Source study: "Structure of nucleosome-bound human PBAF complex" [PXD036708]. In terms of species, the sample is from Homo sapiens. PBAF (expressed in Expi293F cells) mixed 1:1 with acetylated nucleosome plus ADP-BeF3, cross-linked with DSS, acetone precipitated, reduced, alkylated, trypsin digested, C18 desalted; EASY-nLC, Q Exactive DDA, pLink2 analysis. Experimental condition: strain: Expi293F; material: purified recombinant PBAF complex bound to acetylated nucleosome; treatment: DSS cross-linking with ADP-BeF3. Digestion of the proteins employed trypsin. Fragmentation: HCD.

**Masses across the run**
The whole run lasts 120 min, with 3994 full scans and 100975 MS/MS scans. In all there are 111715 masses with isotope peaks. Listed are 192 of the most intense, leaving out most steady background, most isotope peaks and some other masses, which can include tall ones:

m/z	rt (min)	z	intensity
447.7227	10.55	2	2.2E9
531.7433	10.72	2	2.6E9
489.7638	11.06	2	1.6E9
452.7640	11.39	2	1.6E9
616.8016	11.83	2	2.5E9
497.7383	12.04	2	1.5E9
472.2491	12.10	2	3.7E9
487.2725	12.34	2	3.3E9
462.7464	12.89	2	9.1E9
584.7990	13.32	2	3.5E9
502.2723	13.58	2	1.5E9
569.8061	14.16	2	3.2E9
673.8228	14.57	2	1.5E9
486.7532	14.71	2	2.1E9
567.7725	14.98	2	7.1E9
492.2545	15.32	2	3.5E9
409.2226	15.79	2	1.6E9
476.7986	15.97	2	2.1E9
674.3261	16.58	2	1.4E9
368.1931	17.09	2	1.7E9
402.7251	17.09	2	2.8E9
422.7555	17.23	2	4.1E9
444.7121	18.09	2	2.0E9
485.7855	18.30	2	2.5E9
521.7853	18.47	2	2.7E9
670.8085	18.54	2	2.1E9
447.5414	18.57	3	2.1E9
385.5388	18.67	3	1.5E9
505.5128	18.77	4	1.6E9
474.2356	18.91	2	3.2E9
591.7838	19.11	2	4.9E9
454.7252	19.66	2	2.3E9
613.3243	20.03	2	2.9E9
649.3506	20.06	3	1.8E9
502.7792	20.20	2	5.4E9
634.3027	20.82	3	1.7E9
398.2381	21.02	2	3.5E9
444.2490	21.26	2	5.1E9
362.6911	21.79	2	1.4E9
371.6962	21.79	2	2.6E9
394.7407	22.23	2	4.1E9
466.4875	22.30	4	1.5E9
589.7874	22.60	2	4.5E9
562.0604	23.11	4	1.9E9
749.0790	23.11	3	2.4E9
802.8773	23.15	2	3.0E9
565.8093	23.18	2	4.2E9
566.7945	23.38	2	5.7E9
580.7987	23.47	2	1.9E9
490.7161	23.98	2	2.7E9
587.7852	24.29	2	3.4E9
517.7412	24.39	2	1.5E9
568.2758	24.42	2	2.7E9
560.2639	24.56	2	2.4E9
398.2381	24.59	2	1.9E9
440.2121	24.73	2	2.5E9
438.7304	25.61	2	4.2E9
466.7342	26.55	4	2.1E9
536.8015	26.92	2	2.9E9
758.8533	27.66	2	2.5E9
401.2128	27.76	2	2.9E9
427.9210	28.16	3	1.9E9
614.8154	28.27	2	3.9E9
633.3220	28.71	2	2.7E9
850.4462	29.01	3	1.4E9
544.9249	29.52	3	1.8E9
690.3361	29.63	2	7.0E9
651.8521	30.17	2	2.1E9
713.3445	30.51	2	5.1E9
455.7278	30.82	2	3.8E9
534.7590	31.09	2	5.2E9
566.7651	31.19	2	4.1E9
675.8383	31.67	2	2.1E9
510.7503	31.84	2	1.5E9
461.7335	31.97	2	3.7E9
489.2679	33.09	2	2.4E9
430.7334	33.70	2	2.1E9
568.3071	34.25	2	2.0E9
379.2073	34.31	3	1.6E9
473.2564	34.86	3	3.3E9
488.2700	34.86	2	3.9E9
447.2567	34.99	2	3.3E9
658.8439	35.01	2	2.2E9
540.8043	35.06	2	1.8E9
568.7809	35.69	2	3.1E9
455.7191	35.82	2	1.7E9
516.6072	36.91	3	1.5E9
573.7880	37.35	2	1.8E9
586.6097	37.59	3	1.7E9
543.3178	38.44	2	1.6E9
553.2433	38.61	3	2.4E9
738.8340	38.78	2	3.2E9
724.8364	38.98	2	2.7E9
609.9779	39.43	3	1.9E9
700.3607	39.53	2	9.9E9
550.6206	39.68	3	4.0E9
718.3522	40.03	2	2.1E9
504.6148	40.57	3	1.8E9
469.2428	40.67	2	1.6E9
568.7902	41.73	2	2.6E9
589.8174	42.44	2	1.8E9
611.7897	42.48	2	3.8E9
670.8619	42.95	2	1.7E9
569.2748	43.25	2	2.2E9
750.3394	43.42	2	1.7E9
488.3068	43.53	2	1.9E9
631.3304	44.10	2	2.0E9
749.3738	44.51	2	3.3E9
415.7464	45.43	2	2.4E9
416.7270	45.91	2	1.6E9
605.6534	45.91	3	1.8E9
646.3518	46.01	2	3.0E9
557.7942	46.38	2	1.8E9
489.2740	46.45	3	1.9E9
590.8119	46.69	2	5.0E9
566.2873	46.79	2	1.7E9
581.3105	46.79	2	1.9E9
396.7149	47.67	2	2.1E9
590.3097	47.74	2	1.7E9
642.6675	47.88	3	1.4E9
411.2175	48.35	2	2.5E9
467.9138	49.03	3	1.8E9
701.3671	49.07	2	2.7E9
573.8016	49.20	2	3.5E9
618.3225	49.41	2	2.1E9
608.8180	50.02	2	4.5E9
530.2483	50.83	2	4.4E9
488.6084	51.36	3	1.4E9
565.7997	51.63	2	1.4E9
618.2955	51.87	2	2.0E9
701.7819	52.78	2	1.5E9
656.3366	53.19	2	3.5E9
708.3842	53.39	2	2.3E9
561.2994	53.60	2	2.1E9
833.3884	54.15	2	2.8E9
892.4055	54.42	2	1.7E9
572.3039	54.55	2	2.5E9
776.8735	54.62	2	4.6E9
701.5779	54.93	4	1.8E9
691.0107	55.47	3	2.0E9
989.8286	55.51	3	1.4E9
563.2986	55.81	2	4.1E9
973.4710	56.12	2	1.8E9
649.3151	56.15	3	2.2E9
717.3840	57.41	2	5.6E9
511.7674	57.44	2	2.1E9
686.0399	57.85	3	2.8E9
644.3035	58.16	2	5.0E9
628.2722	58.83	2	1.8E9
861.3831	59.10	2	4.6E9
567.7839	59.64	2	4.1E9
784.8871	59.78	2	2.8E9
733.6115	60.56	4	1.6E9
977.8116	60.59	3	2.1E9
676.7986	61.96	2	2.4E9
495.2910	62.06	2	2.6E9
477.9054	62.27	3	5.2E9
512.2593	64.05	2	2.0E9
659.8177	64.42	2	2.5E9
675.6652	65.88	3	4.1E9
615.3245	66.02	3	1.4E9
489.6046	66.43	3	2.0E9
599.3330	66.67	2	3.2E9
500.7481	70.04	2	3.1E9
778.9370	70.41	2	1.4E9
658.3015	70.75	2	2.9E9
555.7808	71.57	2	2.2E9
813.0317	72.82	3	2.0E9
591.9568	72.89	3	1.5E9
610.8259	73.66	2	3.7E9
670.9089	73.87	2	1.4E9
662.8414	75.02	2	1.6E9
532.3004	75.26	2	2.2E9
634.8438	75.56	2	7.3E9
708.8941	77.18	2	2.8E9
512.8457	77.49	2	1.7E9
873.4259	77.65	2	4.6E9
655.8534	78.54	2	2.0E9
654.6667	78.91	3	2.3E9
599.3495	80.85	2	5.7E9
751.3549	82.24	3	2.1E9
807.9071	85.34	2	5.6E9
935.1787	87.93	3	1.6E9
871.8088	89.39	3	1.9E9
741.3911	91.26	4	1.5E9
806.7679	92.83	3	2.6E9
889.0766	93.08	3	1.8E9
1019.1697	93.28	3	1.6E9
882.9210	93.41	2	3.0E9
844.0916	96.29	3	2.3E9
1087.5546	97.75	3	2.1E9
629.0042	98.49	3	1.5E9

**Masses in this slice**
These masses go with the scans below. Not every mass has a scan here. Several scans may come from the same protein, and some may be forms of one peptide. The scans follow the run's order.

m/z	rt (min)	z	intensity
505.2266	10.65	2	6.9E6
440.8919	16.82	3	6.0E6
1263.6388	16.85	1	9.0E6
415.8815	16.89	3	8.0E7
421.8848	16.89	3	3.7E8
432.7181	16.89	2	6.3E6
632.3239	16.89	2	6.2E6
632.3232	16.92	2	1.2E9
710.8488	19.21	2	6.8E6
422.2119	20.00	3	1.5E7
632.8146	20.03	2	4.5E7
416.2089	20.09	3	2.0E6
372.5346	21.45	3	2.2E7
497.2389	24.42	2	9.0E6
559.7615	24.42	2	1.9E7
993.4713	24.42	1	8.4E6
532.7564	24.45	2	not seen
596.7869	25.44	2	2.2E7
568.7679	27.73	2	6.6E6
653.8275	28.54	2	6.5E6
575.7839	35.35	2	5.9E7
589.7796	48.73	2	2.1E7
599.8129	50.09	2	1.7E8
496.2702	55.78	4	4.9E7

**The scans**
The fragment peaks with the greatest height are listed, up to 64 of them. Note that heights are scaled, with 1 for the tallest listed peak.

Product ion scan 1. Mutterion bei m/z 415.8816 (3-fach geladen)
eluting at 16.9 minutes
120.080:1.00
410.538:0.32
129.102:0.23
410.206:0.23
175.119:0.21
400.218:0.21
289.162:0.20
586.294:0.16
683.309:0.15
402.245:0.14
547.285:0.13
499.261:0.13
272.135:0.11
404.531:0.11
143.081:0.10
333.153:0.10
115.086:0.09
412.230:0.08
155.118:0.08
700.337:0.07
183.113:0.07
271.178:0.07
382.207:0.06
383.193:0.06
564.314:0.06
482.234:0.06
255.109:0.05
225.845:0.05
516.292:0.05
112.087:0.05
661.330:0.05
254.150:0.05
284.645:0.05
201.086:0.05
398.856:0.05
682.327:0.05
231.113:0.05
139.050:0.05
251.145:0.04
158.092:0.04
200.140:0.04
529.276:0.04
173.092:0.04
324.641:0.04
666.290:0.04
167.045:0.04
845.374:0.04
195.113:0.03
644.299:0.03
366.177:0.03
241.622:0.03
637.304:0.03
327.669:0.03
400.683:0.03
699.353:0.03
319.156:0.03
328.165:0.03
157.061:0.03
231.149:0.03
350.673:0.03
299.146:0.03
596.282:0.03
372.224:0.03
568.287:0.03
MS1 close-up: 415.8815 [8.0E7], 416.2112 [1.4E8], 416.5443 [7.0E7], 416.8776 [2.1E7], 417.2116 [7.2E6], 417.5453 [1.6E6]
Peptide candidates: {"KAAEFNS[Dehydrated]NLNR": "fairly confident"}
Fragment annotation:
- 112.09: immonium R-17
- 115.09: int(AA-28)
- 120.08: immonium F
- 143.08: int(AA)
- 158.09: y(1)-17
- 173.09: int(AE-28)
- 175.12: y(1)
- 183.11: b(2)-17
- 200.14: b(2)
- 201.09: int(AE)
- 254.15: b(3)-17
- 271.18: b(3)
- 272.14: y(2)-17
- 284.65: y(5)-17^2
- 289.16: y(2)
- 372.22: a(4)
- 382.21: b(4)-18
- 383.19: b(4)-17
- 400.22: b(4)
- 402.25: y(3)
- 410.21: prec-17^3
- 410.54: prec-17^3 13C
- 499.26: y(4)-17
- 516.29: y(4)
- 529.28: b(5)-18
- 547.29: b(5)
- 568.29: y(5)-17
- 644.30: b(6)-17
- 661.33: b(6)
- 682.33: y(6)-17
- 699.35: y(6)

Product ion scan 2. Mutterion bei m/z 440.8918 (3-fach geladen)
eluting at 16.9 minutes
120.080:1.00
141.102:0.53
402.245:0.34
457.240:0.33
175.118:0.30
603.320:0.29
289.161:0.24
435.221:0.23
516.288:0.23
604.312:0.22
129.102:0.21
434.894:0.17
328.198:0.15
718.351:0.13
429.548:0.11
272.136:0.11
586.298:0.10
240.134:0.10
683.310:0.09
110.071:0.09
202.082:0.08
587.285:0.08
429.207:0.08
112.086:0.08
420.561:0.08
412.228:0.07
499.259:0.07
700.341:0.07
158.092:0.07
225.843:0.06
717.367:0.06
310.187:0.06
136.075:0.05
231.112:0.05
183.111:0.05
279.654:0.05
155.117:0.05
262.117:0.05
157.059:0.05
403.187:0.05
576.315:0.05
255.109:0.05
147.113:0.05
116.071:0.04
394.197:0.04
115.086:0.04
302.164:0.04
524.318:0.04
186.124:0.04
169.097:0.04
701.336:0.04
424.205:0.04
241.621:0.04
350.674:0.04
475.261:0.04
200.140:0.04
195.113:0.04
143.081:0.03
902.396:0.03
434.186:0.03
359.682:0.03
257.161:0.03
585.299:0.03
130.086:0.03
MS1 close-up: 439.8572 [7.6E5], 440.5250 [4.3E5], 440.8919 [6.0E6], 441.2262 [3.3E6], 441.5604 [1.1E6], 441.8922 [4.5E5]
Relative to scan 1, the neutral mass is about 75.03 Da heavier. Shared peaks include that scan's y(1), y(2), y(3) and y(4).
Peptide candidates: {"[Carbamidomethyl]-KAAEFNSNLNR": "leaning", "K[Carbamidomethyl]AAEFNSNLNR": "doubtful"}
Too few site-determining ions to place the modification firmly.
Fragment annotation for the leading candidate:
- 112.09: immonium R-17
- 115.09: int(AA-28)
- 120.08: b(2)-18^2
- 143.08: int(AA)
- 158.09: y(1)-17
- 175.12: y(1)
- 186.12: b(1)
- 202.08: int(NS)
- 240.13: b(2)-17
- 257.16: b(2)
- 262.12: int(FN)
- 272.14: y(2)-17
- 289.16: y(2)
- 302.16: y(5)^2
- 310.19: b(3)-18
- 328.20: b(3)
- 350.67: b(6)-18^2
- 359.68: b(6)^2
- 402.25: y(3)
- 424.21: y(7)-17^2
- 429.21: int(NSNL)
- 434.89: prec-18^3
- 435.22: prec-17^3
- 457.24: b(4)
- 499.26: y(4)-17
- 516.29: y(4)
- 576.32: a(5)
- 586.30: b(5)-18
- 587.29: b(5)-17
- 603.32: y(5)
- 604.31: b(5)
- 700.34: b(6)-18
- 717.37: y(6)
- 718.35: b(6)
- 902.40: b(8)-17

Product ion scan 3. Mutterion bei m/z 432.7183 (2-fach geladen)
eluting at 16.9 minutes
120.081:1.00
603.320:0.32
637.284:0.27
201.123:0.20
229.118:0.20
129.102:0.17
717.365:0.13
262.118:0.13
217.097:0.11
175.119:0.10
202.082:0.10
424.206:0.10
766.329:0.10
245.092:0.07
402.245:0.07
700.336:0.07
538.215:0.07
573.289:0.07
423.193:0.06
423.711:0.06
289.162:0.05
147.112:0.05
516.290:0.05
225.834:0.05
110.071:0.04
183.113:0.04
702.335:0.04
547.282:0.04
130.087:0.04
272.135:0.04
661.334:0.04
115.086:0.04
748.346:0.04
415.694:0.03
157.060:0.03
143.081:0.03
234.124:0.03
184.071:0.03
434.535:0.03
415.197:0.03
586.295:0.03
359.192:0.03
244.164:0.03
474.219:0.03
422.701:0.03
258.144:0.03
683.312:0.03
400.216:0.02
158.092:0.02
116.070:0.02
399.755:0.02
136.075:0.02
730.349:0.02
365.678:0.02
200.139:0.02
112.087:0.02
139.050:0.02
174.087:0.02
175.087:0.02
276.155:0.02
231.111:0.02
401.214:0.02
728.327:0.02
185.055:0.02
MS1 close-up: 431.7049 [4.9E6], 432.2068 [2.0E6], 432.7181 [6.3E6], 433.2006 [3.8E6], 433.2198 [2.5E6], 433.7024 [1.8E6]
Compared with scan 1, this peptide measures about 381.20 Da lighter. The two peak together, so the shorter may have broken off the longer in the ion source. Recurring here: that scan's y(1), y(2), y(3) and y(4).
Peptide candidates: {"FNSNLNR": "confident"}
Fragment annotation:
- 112.09: immonium R-17
- 120.08: immonium F
- 158.09: y(1)-17
- 174.09: int(NS-28)
- 175.12: y(1)
- 184.07: int(NS-18)
- 202.08: int(NS)
- 234.12: a(2)
- 245.09: b(2)-17
- 262.12: b(2)
- 272.14: y(2)-17
- 289.16: y(2)
- 402.25: y(3)
- 423.71: prec-18^2
- 424.21: prec-17^2
- 516.29: y(4)
- 586.30: y(5)-17
- 603.32: y(5)
- 700.34: y(6)-17
- 717.37: y(6)

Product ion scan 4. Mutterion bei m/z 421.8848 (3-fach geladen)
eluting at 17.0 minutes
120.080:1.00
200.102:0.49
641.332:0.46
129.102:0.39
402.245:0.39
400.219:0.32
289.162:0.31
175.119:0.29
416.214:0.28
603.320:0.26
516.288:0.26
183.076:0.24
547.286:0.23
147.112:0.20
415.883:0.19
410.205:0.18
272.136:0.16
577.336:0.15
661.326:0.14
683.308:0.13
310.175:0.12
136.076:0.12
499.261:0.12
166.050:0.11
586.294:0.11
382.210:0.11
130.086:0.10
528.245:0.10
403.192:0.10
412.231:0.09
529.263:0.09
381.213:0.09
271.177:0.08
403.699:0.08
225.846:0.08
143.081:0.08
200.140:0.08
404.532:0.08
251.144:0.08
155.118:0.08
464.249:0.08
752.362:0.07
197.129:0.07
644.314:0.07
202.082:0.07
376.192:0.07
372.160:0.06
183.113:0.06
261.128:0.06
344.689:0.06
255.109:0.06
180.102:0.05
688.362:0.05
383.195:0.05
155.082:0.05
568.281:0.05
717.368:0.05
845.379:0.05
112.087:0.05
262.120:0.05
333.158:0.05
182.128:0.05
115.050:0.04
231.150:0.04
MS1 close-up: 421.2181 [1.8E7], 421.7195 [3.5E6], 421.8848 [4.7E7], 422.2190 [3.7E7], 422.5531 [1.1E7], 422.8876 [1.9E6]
Relative to scan 1, the neutral mass is about 18.01 Da heavier. The peaks in common include scan 1's b(3), b(4), b(5), b(6), y(1), y(2), y(3) and y(4). Moved by the same mass: scan 1's y(6) to 717.37.
Peptide candidates: {"KAAEFNSNLNR": "confident"}
Fragment annotation:
- 112.09: immonium R-17
- 120.08: immonium F
- 143.08: int(AA)
- 175.12: y(1)
- 182.13: b(2)-18
- 183.11: b(2)-17
- 200.14: b(2)
- 202.08: int(NS)
- 262.12: int(FN)
- 271.18: b(3)
- 272.14: y(2)-17
- 289.16: y(2)
- 382.21: b(4)-18
- 383.20: b(4)-17
- 400.22: b(4)
- 402.25: y(3)
- 415.88: prec-18^3
- 416.21: prec-17^3
- 499.26: y(4)-17
- 516.29: y(4)
- 547.29: b(5)
- 568.28: y(10)^2
- 586.29: y(5)-17
- 603.32: y(5)
- 661.33: b(6)
- 717.37: y(6)
- 845.38: b(8)-17

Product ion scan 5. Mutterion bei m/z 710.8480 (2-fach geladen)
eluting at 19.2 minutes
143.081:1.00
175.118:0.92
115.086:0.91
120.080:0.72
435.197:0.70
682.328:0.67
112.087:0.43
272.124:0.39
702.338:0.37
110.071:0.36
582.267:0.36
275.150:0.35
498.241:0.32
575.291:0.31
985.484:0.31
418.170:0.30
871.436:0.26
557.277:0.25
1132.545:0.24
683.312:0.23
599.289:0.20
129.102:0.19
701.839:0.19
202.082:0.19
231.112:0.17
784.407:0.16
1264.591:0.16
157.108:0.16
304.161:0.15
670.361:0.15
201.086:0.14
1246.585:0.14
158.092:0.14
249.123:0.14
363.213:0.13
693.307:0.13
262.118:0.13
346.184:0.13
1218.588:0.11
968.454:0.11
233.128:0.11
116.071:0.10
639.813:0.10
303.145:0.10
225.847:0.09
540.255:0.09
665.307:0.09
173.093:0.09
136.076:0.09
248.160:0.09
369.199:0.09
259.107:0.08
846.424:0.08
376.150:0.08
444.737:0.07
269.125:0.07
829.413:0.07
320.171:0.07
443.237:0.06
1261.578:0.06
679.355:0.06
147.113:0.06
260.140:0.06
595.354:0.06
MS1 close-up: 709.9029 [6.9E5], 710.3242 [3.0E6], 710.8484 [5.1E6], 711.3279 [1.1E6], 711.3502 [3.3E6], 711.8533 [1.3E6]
Peptide candidates: {"AAEFNSNLNRER": "fairly confident"}
Fragment annotation:
- 112.09: immonium R-17
- 115.09: a(2)
- 120.08: immonium F
- 143.08: b(2)
- 157.11: y(1)-18
- 158.09: y(1)-17
- 173.09: int(AE-28)
- 175.12: y(1)
- 201.09: int(AE)
- 202.08: int(NS)
- 262.12: int(FN)
- 272.12: b(3)
- 304.16: y(2)
- 443.24: y(3)-17
- 444.74: y(7)^2
- 557.28: y(4)-17
- 575.29: y(9)^2
- 639.81: y(10)^2
- 670.36: y(5)-17
- 701.84: prec-18^2
- 702.34: prec-17^2
- 784.41: y(6)-17
- 871.44: y(7)-17
- 985.48: y(8)-17
- 1132.55: y(9)-17
- 1218.59: a(11)
- 1246.59: b(11)
- 1261.58: y(10)-17

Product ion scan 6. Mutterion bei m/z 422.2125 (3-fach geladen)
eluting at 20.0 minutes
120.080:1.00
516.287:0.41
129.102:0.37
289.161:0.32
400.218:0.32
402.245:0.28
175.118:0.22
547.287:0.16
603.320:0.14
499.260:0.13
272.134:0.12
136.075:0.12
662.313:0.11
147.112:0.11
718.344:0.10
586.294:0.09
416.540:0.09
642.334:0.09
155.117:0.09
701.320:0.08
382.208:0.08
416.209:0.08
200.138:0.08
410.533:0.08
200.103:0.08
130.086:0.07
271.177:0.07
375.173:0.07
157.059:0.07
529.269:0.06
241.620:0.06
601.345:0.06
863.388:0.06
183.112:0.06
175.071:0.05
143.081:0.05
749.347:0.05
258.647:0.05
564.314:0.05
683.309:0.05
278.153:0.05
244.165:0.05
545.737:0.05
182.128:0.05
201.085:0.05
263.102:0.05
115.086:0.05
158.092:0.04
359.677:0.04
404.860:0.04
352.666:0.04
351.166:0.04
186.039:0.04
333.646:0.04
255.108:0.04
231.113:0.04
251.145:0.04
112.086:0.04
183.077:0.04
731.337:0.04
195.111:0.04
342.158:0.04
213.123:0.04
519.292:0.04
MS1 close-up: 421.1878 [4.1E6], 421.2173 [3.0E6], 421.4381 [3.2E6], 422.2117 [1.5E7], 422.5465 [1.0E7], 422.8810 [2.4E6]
Relative to scan 4, this peptide measures about 0.98 Da heavier. The peaks in common include that scan's b(3), b(4), b(5), y(1), y(2), y(3), y(4) and y(5). Shifted by that mass: that scan's b(6) to 662.31, y(6) to 718.34.
Peptide candidates: {"KAAEFN[Deamidated]SNLNR": "confident"}
Fragment annotation:
- 112.09: immonium R-17
- 115.09: int(AA-28)
- 120.08: immonium F
- 143.08: int(AA)
- 158.09: y(1)-17
- 175.12: y(1)
- 182.13: b(2)-18
- 183.08: int(AE-18)
- 183.11: b(2)-17
- 200.14: b(2)
- 201.09: int(AE)
- 258.65: y(4)^2
- 263.10: int(FN[Deamidated])
- 271.18: b(3)
- 272.13: y(2)-17
- 289.16: y(2)
- 351.17: y(6)-17^2
- 359.68: y(6)^2
- 375.17: b(7)^2
- 382.21: b(4)-18
- 400.22: b(4)
- 402.25: y(3)
- 416.21: prec-18^3
- 416.54: prec-17^3
- 499.26: y(4)-17
- 516.29: y(4)
- 519.29: a(5)
- 547.29: b(5)
- 586.29: y(5)-17
- 603.32: y(5)
- 662.31: b(6)
- 701.32: y(6)-17
- 718.34: y(6)
- 731.34: b(7)-18
- 749.35: b(7)
- 863.39: b(8)

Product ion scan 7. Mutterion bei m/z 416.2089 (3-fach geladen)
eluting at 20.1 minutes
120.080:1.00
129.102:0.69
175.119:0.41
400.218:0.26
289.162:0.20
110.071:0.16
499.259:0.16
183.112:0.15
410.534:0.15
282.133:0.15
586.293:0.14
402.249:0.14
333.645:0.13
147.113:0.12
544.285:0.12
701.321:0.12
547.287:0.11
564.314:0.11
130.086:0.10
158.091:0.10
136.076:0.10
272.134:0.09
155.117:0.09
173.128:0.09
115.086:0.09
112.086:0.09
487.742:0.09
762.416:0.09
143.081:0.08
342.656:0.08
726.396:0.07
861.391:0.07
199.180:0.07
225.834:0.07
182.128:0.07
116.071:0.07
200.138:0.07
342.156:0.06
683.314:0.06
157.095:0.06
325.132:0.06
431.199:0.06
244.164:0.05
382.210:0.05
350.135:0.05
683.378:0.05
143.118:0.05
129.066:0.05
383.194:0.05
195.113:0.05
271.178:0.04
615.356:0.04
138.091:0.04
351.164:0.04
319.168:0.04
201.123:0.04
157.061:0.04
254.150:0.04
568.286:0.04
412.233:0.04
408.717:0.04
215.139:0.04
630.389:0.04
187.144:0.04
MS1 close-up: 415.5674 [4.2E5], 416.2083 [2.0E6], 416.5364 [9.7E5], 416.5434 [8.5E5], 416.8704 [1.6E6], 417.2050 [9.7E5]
Against scan 4, the neutral mass is about 17.03 Da lighter. Recurring here: scan 4's b(2), b(3), b(4), b(5), y(1), y(2) and y(3). Shifted by that mass: scan 4's y(4) to 499.26, y(5) to 586.29.
Peptide candidates: {"KAAEFNSN[Ammonia-loss]LNR": "leaning"}
Fragment annotation:
- 112.09: immonium R-17
- 115.09: int(AA-28)
- 120.08: immonium F
- 143.08: int(AA)
- 158.09: y(1)-17
- 175.12: y(1)
- 182.13: b(2)-18
- 183.11: b(2)-17
- 200.14: b(2)
- 254.15: b(3)-17
- 271.18: b(3)
- 272.13: y(2)-17
- 289.16: y(2)
- 342.16: y(6)-17^2
- 382.21: b(4)-18
- 383.19: b(4)-17
- 400.22: b(4)
- 402.25: y(3)
- 410.53: prec-17^3
- 499.26: y(4)
- 547.29: b(5)
- 568.29: y(5)-18
- 586.29: y(5)
- 683.31: y(6)-17

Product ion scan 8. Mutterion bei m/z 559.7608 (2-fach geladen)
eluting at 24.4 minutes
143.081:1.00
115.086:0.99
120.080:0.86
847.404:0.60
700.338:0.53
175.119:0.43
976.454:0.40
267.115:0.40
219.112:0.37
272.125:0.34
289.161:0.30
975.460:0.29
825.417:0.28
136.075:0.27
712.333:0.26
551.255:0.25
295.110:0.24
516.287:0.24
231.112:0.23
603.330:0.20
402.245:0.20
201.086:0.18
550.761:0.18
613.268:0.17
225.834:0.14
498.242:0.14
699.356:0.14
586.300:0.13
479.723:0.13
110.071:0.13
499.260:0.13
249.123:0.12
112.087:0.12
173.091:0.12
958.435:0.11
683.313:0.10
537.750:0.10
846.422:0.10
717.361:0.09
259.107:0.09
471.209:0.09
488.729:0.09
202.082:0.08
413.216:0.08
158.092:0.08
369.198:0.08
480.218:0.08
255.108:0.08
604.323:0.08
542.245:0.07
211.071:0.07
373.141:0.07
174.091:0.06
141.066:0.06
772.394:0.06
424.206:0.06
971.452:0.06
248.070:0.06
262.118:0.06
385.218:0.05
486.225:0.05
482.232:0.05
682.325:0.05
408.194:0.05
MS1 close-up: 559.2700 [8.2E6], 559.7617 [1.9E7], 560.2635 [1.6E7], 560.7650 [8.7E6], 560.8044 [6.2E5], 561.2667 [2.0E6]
Peptide candidates: {"AAEFN[Ammonia-loss]SNLNR": "doubtful", "AAEFNSN[Ammonia-loss]LNR": "doubtful"}
Too few site-determining ions to place the modification firmly.
Fragment annotation for the leading candidate:
- 112.09: immonium R-17
- 115.09: a(2)
- 120.08: immonium F
- 143.08: b(2)
- 158.09: y(1)-17
- 173.09: int(AE-28)
- 175.12: y(1)
- 201.09: int(AE)
- 202.08: int(SN)
- 272.13: b(3)
- 289.16: y(2)
- 385.22: y(3)-17
- 402.25: y(3)
- 424.21: y(7)^2
- 479.72: y(8)-18^2
- 480.22: y(8)-17^2
- 488.73: y(8)^2
- 499.26: y(4)-17
- 516.29: y(4)
- 550.76: prec-18^2
- 551.26: prec-17^2
- 586.30: y(5)-17
- 682.33: y(6)-18
- 683.31: y(6)-17
- 700.34: y(6)
- 847.40: y(7)
- 958.44: y(8)-18
- 976.45: y(8)

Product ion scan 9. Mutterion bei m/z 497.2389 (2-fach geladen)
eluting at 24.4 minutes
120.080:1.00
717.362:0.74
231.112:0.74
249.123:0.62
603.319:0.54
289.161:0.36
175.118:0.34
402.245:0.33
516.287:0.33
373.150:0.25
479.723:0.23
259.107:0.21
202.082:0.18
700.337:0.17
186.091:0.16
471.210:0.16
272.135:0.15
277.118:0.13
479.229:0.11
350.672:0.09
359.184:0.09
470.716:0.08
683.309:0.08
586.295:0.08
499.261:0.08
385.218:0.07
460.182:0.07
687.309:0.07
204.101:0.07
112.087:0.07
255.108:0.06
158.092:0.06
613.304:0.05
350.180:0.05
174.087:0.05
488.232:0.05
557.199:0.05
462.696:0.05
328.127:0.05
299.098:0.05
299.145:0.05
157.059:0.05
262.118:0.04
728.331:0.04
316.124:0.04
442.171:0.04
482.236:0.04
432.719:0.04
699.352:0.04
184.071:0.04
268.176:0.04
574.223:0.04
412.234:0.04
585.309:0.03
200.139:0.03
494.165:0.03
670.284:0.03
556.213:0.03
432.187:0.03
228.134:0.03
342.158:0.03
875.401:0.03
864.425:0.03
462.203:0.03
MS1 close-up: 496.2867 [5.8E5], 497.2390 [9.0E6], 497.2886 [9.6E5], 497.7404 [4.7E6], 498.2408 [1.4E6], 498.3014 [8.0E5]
Relative to scan 3, this peptide measures about 129.04 Da heavier. The peaks in common include scan 3's y(1), y(2), y(3), y(4), y(5) and y(6).
Peptide candidates: {"EFNSNLNR": "confident"}
Fragment annotation:
- 112.09: immonium R-17
- 120.08: immonium F
- 158.09: y(1)-17
- 174.09: int(NS-28)
- 175.12: y(1)
- 184.07: int(NS-18)
- 200.14: int(NL-28)
- 202.08: int(NS)
- 228.13: int(NL)
- 249.12: a(2)
- 259.11: b(2)-18
- 262.12: int(FN)
- 272.14: y(2)-17
- 277.12: b(2)
- 289.16: y(2)
- 316.12: int(NSN)
- 350.18: y(6)-18^2
- 350.67: y(6)-17^2
- 359.18: y(6)^2
- 373.15: b(3)-18
- 385.22: y(3)-17
- 402.25: y(3)
- 432.72: y(7)^2
- 460.18: b(4)-18
- 488.23: prec-18^2
- 499.26: y(4)-17
- 516.29: y(4)
- 574.22: b(5)-18
- 585.31: y(5)-18
- 586.30: y(5)-17
- 603.32: y(5)
- 687.31: b(6)-18
- 699.35: y(6)-18
- 700.34: y(6)-17
- 717.36: y(6)
- 864.43: y(7)

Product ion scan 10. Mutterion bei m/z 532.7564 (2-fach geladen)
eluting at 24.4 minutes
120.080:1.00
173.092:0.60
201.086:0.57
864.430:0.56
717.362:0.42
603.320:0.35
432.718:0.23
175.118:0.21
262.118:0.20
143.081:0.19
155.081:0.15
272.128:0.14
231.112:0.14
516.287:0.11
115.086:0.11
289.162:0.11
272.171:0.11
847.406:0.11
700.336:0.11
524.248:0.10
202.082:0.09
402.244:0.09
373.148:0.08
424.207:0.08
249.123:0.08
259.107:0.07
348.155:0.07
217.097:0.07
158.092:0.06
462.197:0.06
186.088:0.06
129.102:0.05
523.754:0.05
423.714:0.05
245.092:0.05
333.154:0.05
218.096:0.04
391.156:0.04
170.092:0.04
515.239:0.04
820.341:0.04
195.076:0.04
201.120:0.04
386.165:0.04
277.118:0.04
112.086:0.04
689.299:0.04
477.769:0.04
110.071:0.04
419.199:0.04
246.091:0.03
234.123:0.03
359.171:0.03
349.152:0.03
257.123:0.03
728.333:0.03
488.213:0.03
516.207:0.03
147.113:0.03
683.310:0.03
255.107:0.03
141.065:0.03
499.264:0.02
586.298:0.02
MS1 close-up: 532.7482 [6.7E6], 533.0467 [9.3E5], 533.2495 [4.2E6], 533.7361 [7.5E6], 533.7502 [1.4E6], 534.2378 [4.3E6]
Relative to scan 9, this peptide measures about 71.03 Da heavier. Recurring here: scan 9's y(1), y(2), y(3), y(4), y(5), y(6), y(7) and y(7)^2. Moved by the same mass: scan 9's b(2) to 348.16 (b(3) here).
Peptide candidates: {"AEFNSNLNR": "confident"}
Fragment annotation:
- 112.09: immonium R-17
- 120.08: immonium F
- 158.09: y(1)-17
- 173.09: a(2)
- 175.12: y(1)
- 201.09: b(2)
- 202.08: int(NS)
- 234.12: int(FN-28)
- 249.12: int(EF-28)
- 259.11: int(EF-18)
- 262.12: int(FN)
- 277.12: int(EF)
- 289.16: y(2)
- 348.16: b(3)
- 349.15: int(FNS)
- 402.24: y(3)
- 423.71: y(7)-18^2
- 424.21: y(7)-17^2
- 432.72: y(7)^2
- 462.20: b(4)
- 499.26: y(4)-17
- 516.29: y(4)
- 523.75: prec-18^2
- 524.25: prec-17^2
- 586.30: y(5)-17
- 603.32: y(5)
- 700.34: y(6)-17
- 717.36: y(6)
- 847.41: y(7)-17
- 864.43: y(7)

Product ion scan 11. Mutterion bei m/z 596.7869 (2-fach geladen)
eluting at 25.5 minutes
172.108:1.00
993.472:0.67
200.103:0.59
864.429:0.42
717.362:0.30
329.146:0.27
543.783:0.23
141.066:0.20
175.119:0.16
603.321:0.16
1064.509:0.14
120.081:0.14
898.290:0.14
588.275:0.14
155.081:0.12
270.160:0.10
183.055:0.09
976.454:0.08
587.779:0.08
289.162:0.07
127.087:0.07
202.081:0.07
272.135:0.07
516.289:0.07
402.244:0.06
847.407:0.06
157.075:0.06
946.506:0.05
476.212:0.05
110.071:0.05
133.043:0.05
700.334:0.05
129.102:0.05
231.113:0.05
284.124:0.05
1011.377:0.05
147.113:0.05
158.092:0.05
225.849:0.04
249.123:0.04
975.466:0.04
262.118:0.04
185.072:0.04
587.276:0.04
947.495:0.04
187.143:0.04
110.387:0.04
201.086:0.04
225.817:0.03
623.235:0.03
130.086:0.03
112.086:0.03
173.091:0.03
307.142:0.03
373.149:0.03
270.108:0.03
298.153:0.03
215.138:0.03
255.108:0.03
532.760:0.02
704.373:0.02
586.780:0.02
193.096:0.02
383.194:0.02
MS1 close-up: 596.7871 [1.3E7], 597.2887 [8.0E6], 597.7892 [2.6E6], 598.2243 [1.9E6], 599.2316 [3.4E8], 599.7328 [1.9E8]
Relative to scan 4, the neutral mass is about 71.07 Da lighter. Shared peaks include scan 4's y(1), y(2), y(3), y(4), y(5) and y(6). Moved by the same mass: that scan's b(3) to 200.10 (b(2) here), b(4) to 329.15 (b(3) here), b(5) to 476.21 (b(4) here).
Peptide candidates: {"[Carbamidomethyl]-AAEFNSNLNR": "fairly confident"}
Fragment annotation:
- 112.09: immonium R-17
- 120.08: immonium F
- 158.09: y(1)-17
- 172.11: a(2)
- 173.09: int(AE-28)
- 175.12: y(1)
- 200.10: b(2)
- 201.09: int(AE)
- 202.08: int(NS)
- 262.12: int(FN)
- 272.14: y(2)-17
- 289.16: y(2)
- 329.15: b(3)
- 402.24: y(3)
- 476.21: b(4)
- 516.29: y(4)
- 532.76: y(9)^2
- 587.78: prec-18^2
- 588.28: prec-17^2
- 603.32: y(5)
- 700.33: y(6)-17
- 717.36: y(6)
- 847.41: y(7)-17
- 864.43: y(7)
- 975.47: y(8)-18
- 976.45: y(8)-17
- 993.47: y(8)
- 1064.51: y(9)

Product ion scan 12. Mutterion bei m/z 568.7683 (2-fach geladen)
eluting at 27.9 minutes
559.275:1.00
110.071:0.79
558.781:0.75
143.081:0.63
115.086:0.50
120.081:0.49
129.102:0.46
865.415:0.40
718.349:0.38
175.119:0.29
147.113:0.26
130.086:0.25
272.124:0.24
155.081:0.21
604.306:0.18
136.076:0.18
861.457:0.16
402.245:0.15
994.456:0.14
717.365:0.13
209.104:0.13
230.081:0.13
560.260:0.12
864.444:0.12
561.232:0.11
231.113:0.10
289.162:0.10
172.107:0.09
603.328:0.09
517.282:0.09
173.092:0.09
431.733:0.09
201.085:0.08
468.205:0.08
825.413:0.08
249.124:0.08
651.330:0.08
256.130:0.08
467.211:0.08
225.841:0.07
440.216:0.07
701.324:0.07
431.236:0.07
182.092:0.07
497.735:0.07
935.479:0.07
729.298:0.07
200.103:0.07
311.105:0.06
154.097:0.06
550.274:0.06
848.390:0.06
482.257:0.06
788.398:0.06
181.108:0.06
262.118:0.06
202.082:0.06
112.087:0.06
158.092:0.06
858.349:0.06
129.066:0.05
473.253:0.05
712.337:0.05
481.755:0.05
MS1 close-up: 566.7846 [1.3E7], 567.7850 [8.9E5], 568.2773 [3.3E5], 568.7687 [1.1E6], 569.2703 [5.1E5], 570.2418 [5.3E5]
Relative to scan 11, this peptide measures about 56.04 Da lighter. Shared peaks include scan 11's y(1), y(2) and y(3).
Peptide candidates: {"AAEFNSN[Deamidated]LNR": "fairly confident"}
Fragment annotation:
- 112.09: immonium R-17
- 115.09: a(2)
- 120.08: immonium F
- 143.08: b(2)
- 158.09: y(1)-17
- 175.12: y(1)
- 272.12: b(3)
- 289.16: y(2)
- 402.25: y(3)
- 497.74: y(8)^2
- 560.26: prec-17^2
- 604.31: y(5)
- 701.32: y(6)-17
- 718.35: y(6)
- 848.39: b(8)
- 865.42: y(7)
- 994.46: y(8)

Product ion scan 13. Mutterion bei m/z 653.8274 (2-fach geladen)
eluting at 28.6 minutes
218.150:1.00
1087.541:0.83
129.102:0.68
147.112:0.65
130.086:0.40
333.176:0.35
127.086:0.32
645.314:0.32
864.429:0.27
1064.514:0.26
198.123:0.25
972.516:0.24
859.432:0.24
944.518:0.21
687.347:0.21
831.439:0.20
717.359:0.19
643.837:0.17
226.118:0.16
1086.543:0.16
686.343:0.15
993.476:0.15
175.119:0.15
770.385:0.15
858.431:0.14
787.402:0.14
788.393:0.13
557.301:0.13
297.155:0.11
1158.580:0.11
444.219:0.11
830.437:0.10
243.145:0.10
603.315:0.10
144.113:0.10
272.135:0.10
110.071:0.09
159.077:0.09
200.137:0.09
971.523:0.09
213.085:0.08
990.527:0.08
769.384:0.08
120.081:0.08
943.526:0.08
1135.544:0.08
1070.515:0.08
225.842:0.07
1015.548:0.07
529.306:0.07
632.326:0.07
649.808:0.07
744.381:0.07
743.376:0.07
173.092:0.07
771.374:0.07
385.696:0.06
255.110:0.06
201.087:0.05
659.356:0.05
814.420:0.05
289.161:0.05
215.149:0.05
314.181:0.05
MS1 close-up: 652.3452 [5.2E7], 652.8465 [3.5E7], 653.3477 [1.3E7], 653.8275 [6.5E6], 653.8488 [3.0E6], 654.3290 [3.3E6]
Peptide candidates: {"[Carbamyl]-KAAEFNSNLNR": "tentative", "K[Carbamyl]AAEFNSNLNR": "doubtful"}
Too few site-determining ions to place the modification firmly.
Fragment annotation for the leading candidate:
- 120.08: immonium F
- 144.11: a(1)
- 175.12: y(1)
- 215.15: a(2)
- 226.12: b(2)-17
- 243.15: b(2)
- 272.14: y(2)-17
- 289.16: y(2)
- 297.16: b(3)-17
- 314.18: b(3)
- 603.32: y(5)
- 645.31: prec-17^2
- 717.36: y(6)
- 864.43: y(7)
- 993.48: y(8)
- 1064.51: y(9)
- 1135.54: y(10)

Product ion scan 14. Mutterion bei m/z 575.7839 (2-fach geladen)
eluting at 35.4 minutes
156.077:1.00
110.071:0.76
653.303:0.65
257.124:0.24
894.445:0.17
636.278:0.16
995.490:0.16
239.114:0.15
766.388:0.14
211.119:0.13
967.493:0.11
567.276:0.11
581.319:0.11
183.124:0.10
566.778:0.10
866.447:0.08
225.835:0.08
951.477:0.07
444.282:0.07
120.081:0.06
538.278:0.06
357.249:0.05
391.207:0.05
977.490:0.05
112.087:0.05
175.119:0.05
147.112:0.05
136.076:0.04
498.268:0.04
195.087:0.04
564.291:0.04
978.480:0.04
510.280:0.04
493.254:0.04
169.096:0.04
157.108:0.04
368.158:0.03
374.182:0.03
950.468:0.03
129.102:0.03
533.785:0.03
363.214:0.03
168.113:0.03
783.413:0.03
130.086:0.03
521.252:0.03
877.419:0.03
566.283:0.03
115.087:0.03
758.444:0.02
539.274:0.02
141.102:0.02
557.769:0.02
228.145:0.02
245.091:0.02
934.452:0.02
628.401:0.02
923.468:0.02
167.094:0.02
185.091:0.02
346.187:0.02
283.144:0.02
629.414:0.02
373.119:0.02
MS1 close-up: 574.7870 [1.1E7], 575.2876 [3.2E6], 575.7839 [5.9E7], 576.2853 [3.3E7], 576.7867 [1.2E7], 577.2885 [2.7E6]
Peptide candidates: {"RAYFDLQTH": "confident"}
Fragment annotation:
- 110.07: immonium H
- 112.09: immonium R-17
- 120.08: immonium F
- 136.08: immonium Y
- 156.08: y(1)
- 211.12: b(2)-17
- 228.15: b(2)
- 239.11: y(2)-18
- 257.12: y(2)
- 363.21: a(3)
- 368.16: y(3)-17
- 374.18: b(3)-17
- 391.21: b(3)
- 498.27: y(4)
- 510.28: a(4)
- 521.25: b(4)-17
- 538.28: b(4)
- 566.78: prec-18^2
- 567.28: prec-17^2
- 636.28: b(5)-17
- 653.30: b(5)
- 766.39: b(6)
- 866.45: a(7)
- 877.42: b(7)-17
- 894.45: b(7)
- 967.49: a(8)
- 977.49: b(8)-18
- 995.49: b(8)

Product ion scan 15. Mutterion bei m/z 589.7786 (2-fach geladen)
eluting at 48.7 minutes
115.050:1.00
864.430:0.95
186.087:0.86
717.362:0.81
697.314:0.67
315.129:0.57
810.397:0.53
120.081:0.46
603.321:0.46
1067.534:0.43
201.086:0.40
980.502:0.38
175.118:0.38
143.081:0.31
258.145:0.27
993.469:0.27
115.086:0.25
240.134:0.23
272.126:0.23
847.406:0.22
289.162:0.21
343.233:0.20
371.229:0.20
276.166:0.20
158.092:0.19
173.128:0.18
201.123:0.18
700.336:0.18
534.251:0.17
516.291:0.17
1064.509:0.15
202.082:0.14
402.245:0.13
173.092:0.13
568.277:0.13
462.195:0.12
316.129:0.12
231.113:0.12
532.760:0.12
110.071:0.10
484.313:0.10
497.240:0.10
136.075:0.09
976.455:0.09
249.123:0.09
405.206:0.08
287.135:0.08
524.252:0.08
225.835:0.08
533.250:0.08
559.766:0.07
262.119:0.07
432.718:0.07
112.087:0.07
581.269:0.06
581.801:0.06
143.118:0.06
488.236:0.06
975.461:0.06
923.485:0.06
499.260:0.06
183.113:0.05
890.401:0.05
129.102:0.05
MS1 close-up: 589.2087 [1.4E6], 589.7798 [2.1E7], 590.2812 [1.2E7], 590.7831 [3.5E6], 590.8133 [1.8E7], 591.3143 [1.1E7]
Compared with scan 11, this peptide measures about 14.02 Da lighter. Recurring here: scan 11's y(3), y(4), y(5), y(6), y(7), y(8), y(9) and y(9)^2. Moved by the same mass: that scan's b(2) to 186.09, b(3) to 315.13, b(4) to 462.20.
Peptide candidates: {"[Carbamyl]-AAEFNSNLNR": "fairly confident"}
Fragment annotation:
- 112.09: immonium R-17
- 115.05: b(1)
- 120.08: immonium F
- 158.09: a(2)
- 173.09: int(AE-28)
- 175.12: y(1)
- 186.09: b(2)
- 201.09: int(AE)
- 202.08: int(NS)
- 262.12: int(FN)
- 287.14: a(3)
- 289.16: y(2)
- 315.13: b(3)
- 402.25: y(3)
- 432.72: y(7)^2
- 462.20: b(4)
- 488.24: y(8)-18^2
- 497.24: y(8)^2
- 499.26: y(4)-17
- 516.29: y(4)
- 532.76: y(9)^2
- 581.27: prec-17^2
- 603.32: y(5)
- 700.34: y(6)-17
- 717.36: y(6)
- 847.41: y(7)-17
- 864.43: y(7)
- 890.40: b(8)
- 975.46: y(8)-18
- 976.46: y(8)-17
- 993.47: y(8)
- 1064.51: y(9)

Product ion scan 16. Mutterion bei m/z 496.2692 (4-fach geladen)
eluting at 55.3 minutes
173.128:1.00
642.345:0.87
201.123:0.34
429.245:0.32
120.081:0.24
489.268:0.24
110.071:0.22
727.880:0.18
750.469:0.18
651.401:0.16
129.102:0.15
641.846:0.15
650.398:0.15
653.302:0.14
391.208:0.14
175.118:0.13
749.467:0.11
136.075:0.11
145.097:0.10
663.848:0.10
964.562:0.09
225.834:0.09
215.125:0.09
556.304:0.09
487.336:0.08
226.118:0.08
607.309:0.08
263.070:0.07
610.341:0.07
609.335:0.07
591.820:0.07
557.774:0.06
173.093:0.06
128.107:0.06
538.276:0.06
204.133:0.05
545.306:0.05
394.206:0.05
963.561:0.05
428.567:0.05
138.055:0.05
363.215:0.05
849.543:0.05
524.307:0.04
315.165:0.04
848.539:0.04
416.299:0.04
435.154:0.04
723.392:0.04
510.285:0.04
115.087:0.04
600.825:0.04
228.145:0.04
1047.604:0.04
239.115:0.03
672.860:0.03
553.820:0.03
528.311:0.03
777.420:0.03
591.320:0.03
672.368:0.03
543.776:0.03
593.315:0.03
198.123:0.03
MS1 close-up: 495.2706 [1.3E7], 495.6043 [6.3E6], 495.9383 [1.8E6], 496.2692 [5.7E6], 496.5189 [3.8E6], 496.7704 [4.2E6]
Relative to scan 14, the neutral mass is about 831.49 Da heavier. Shared peaks include scan 14's b(2), b(3), b(4) and b(5).
Peptide candidates: {"RAYFDLQT[Dehydrated]HVIQVPQGK": "leaning"}
Fragment annotation:
- 110.07: immonium H
- 120.08: immonium F
- 129.10: y(1)-18
- 136.08: immonium Y
- 204.13: y(2)
- 215.13: y(4)^2
- 228.15: b(2)
- 315.17: y(3)-17
- 363.22: a(3)
- 391.21: b(3)
- 429.25: y(4)
- 528.31: y(5)
- 538.28: b(4)
- 557.77: b(9)^2
- 607.31: b(10)^2
- 653.30: b(5)
- 663.85: b(11)^2
- 727.88: b(12)^2
- 777.42: b(13)^2

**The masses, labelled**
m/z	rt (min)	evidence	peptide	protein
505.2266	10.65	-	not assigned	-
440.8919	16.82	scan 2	[Carbamidomethyl]-KAAEFNSNLNR (site uncertain)	PHF10
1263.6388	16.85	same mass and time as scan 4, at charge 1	KAAEFNSNLNR	PHF10
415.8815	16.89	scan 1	KAAEFNS[Dehydrated]NLNR	PHF10
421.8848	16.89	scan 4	KAAEFNSNLNR	PHF10
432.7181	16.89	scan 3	FNSNLNR	PHF10
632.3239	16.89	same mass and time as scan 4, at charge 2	KAAEFNSNLNR	PHF10
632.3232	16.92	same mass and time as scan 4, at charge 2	KAAEFNSNLNR	PHF10
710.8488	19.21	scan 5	AAEFNSNLNRER	PHF10
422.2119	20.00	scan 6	KAAEFN[Deamidated]SNLNR	PHF10
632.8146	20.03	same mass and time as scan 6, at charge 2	KAAEFN[Deamidated]SNLNR	PHF10
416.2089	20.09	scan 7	KAAEFNSN[Ammonia-loss]LNR (uncertain)	PHF10, if the peptide is right
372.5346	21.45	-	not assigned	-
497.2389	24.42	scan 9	EFNSNLNR	PHF10
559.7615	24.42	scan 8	AAEFN[Ammonia-loss]SNLNR (only a guess)	PHF10, if the peptide is right
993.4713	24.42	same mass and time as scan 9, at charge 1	EFNSNLNR	PHF10
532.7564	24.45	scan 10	AEFNSNLNR	PHF10
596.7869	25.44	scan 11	[Carbamidomethyl]-AAEFNSNLNR	PHF10
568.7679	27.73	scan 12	AAEFNSN[Deamidated]LNR	PHF10
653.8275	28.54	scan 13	[Carbamyl]-KAAEFNSNLNR (only a guess)	PHF10, if the peptide is right
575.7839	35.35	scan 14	RAYFDLQTH	PHF10
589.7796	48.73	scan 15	[Carbamyl]-AAEFNSNLNR	PHF10
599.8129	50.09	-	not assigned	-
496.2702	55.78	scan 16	RAYFDLQT[Dehydrated]HVIQVPQGK (uncertain)	PHF10, if the peptide is right

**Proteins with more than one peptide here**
- Scans 1, 2, 3, 4, 5, 6, 9, 10, 11, 12, 14 and 15: 7 peptides of PHD finger protein 10 (PHF10, Q8WUB8). These scans cover residues 206-218 and 223-231 of its 498 residues. Scans 7, 8, 13 and 16 may belong here too.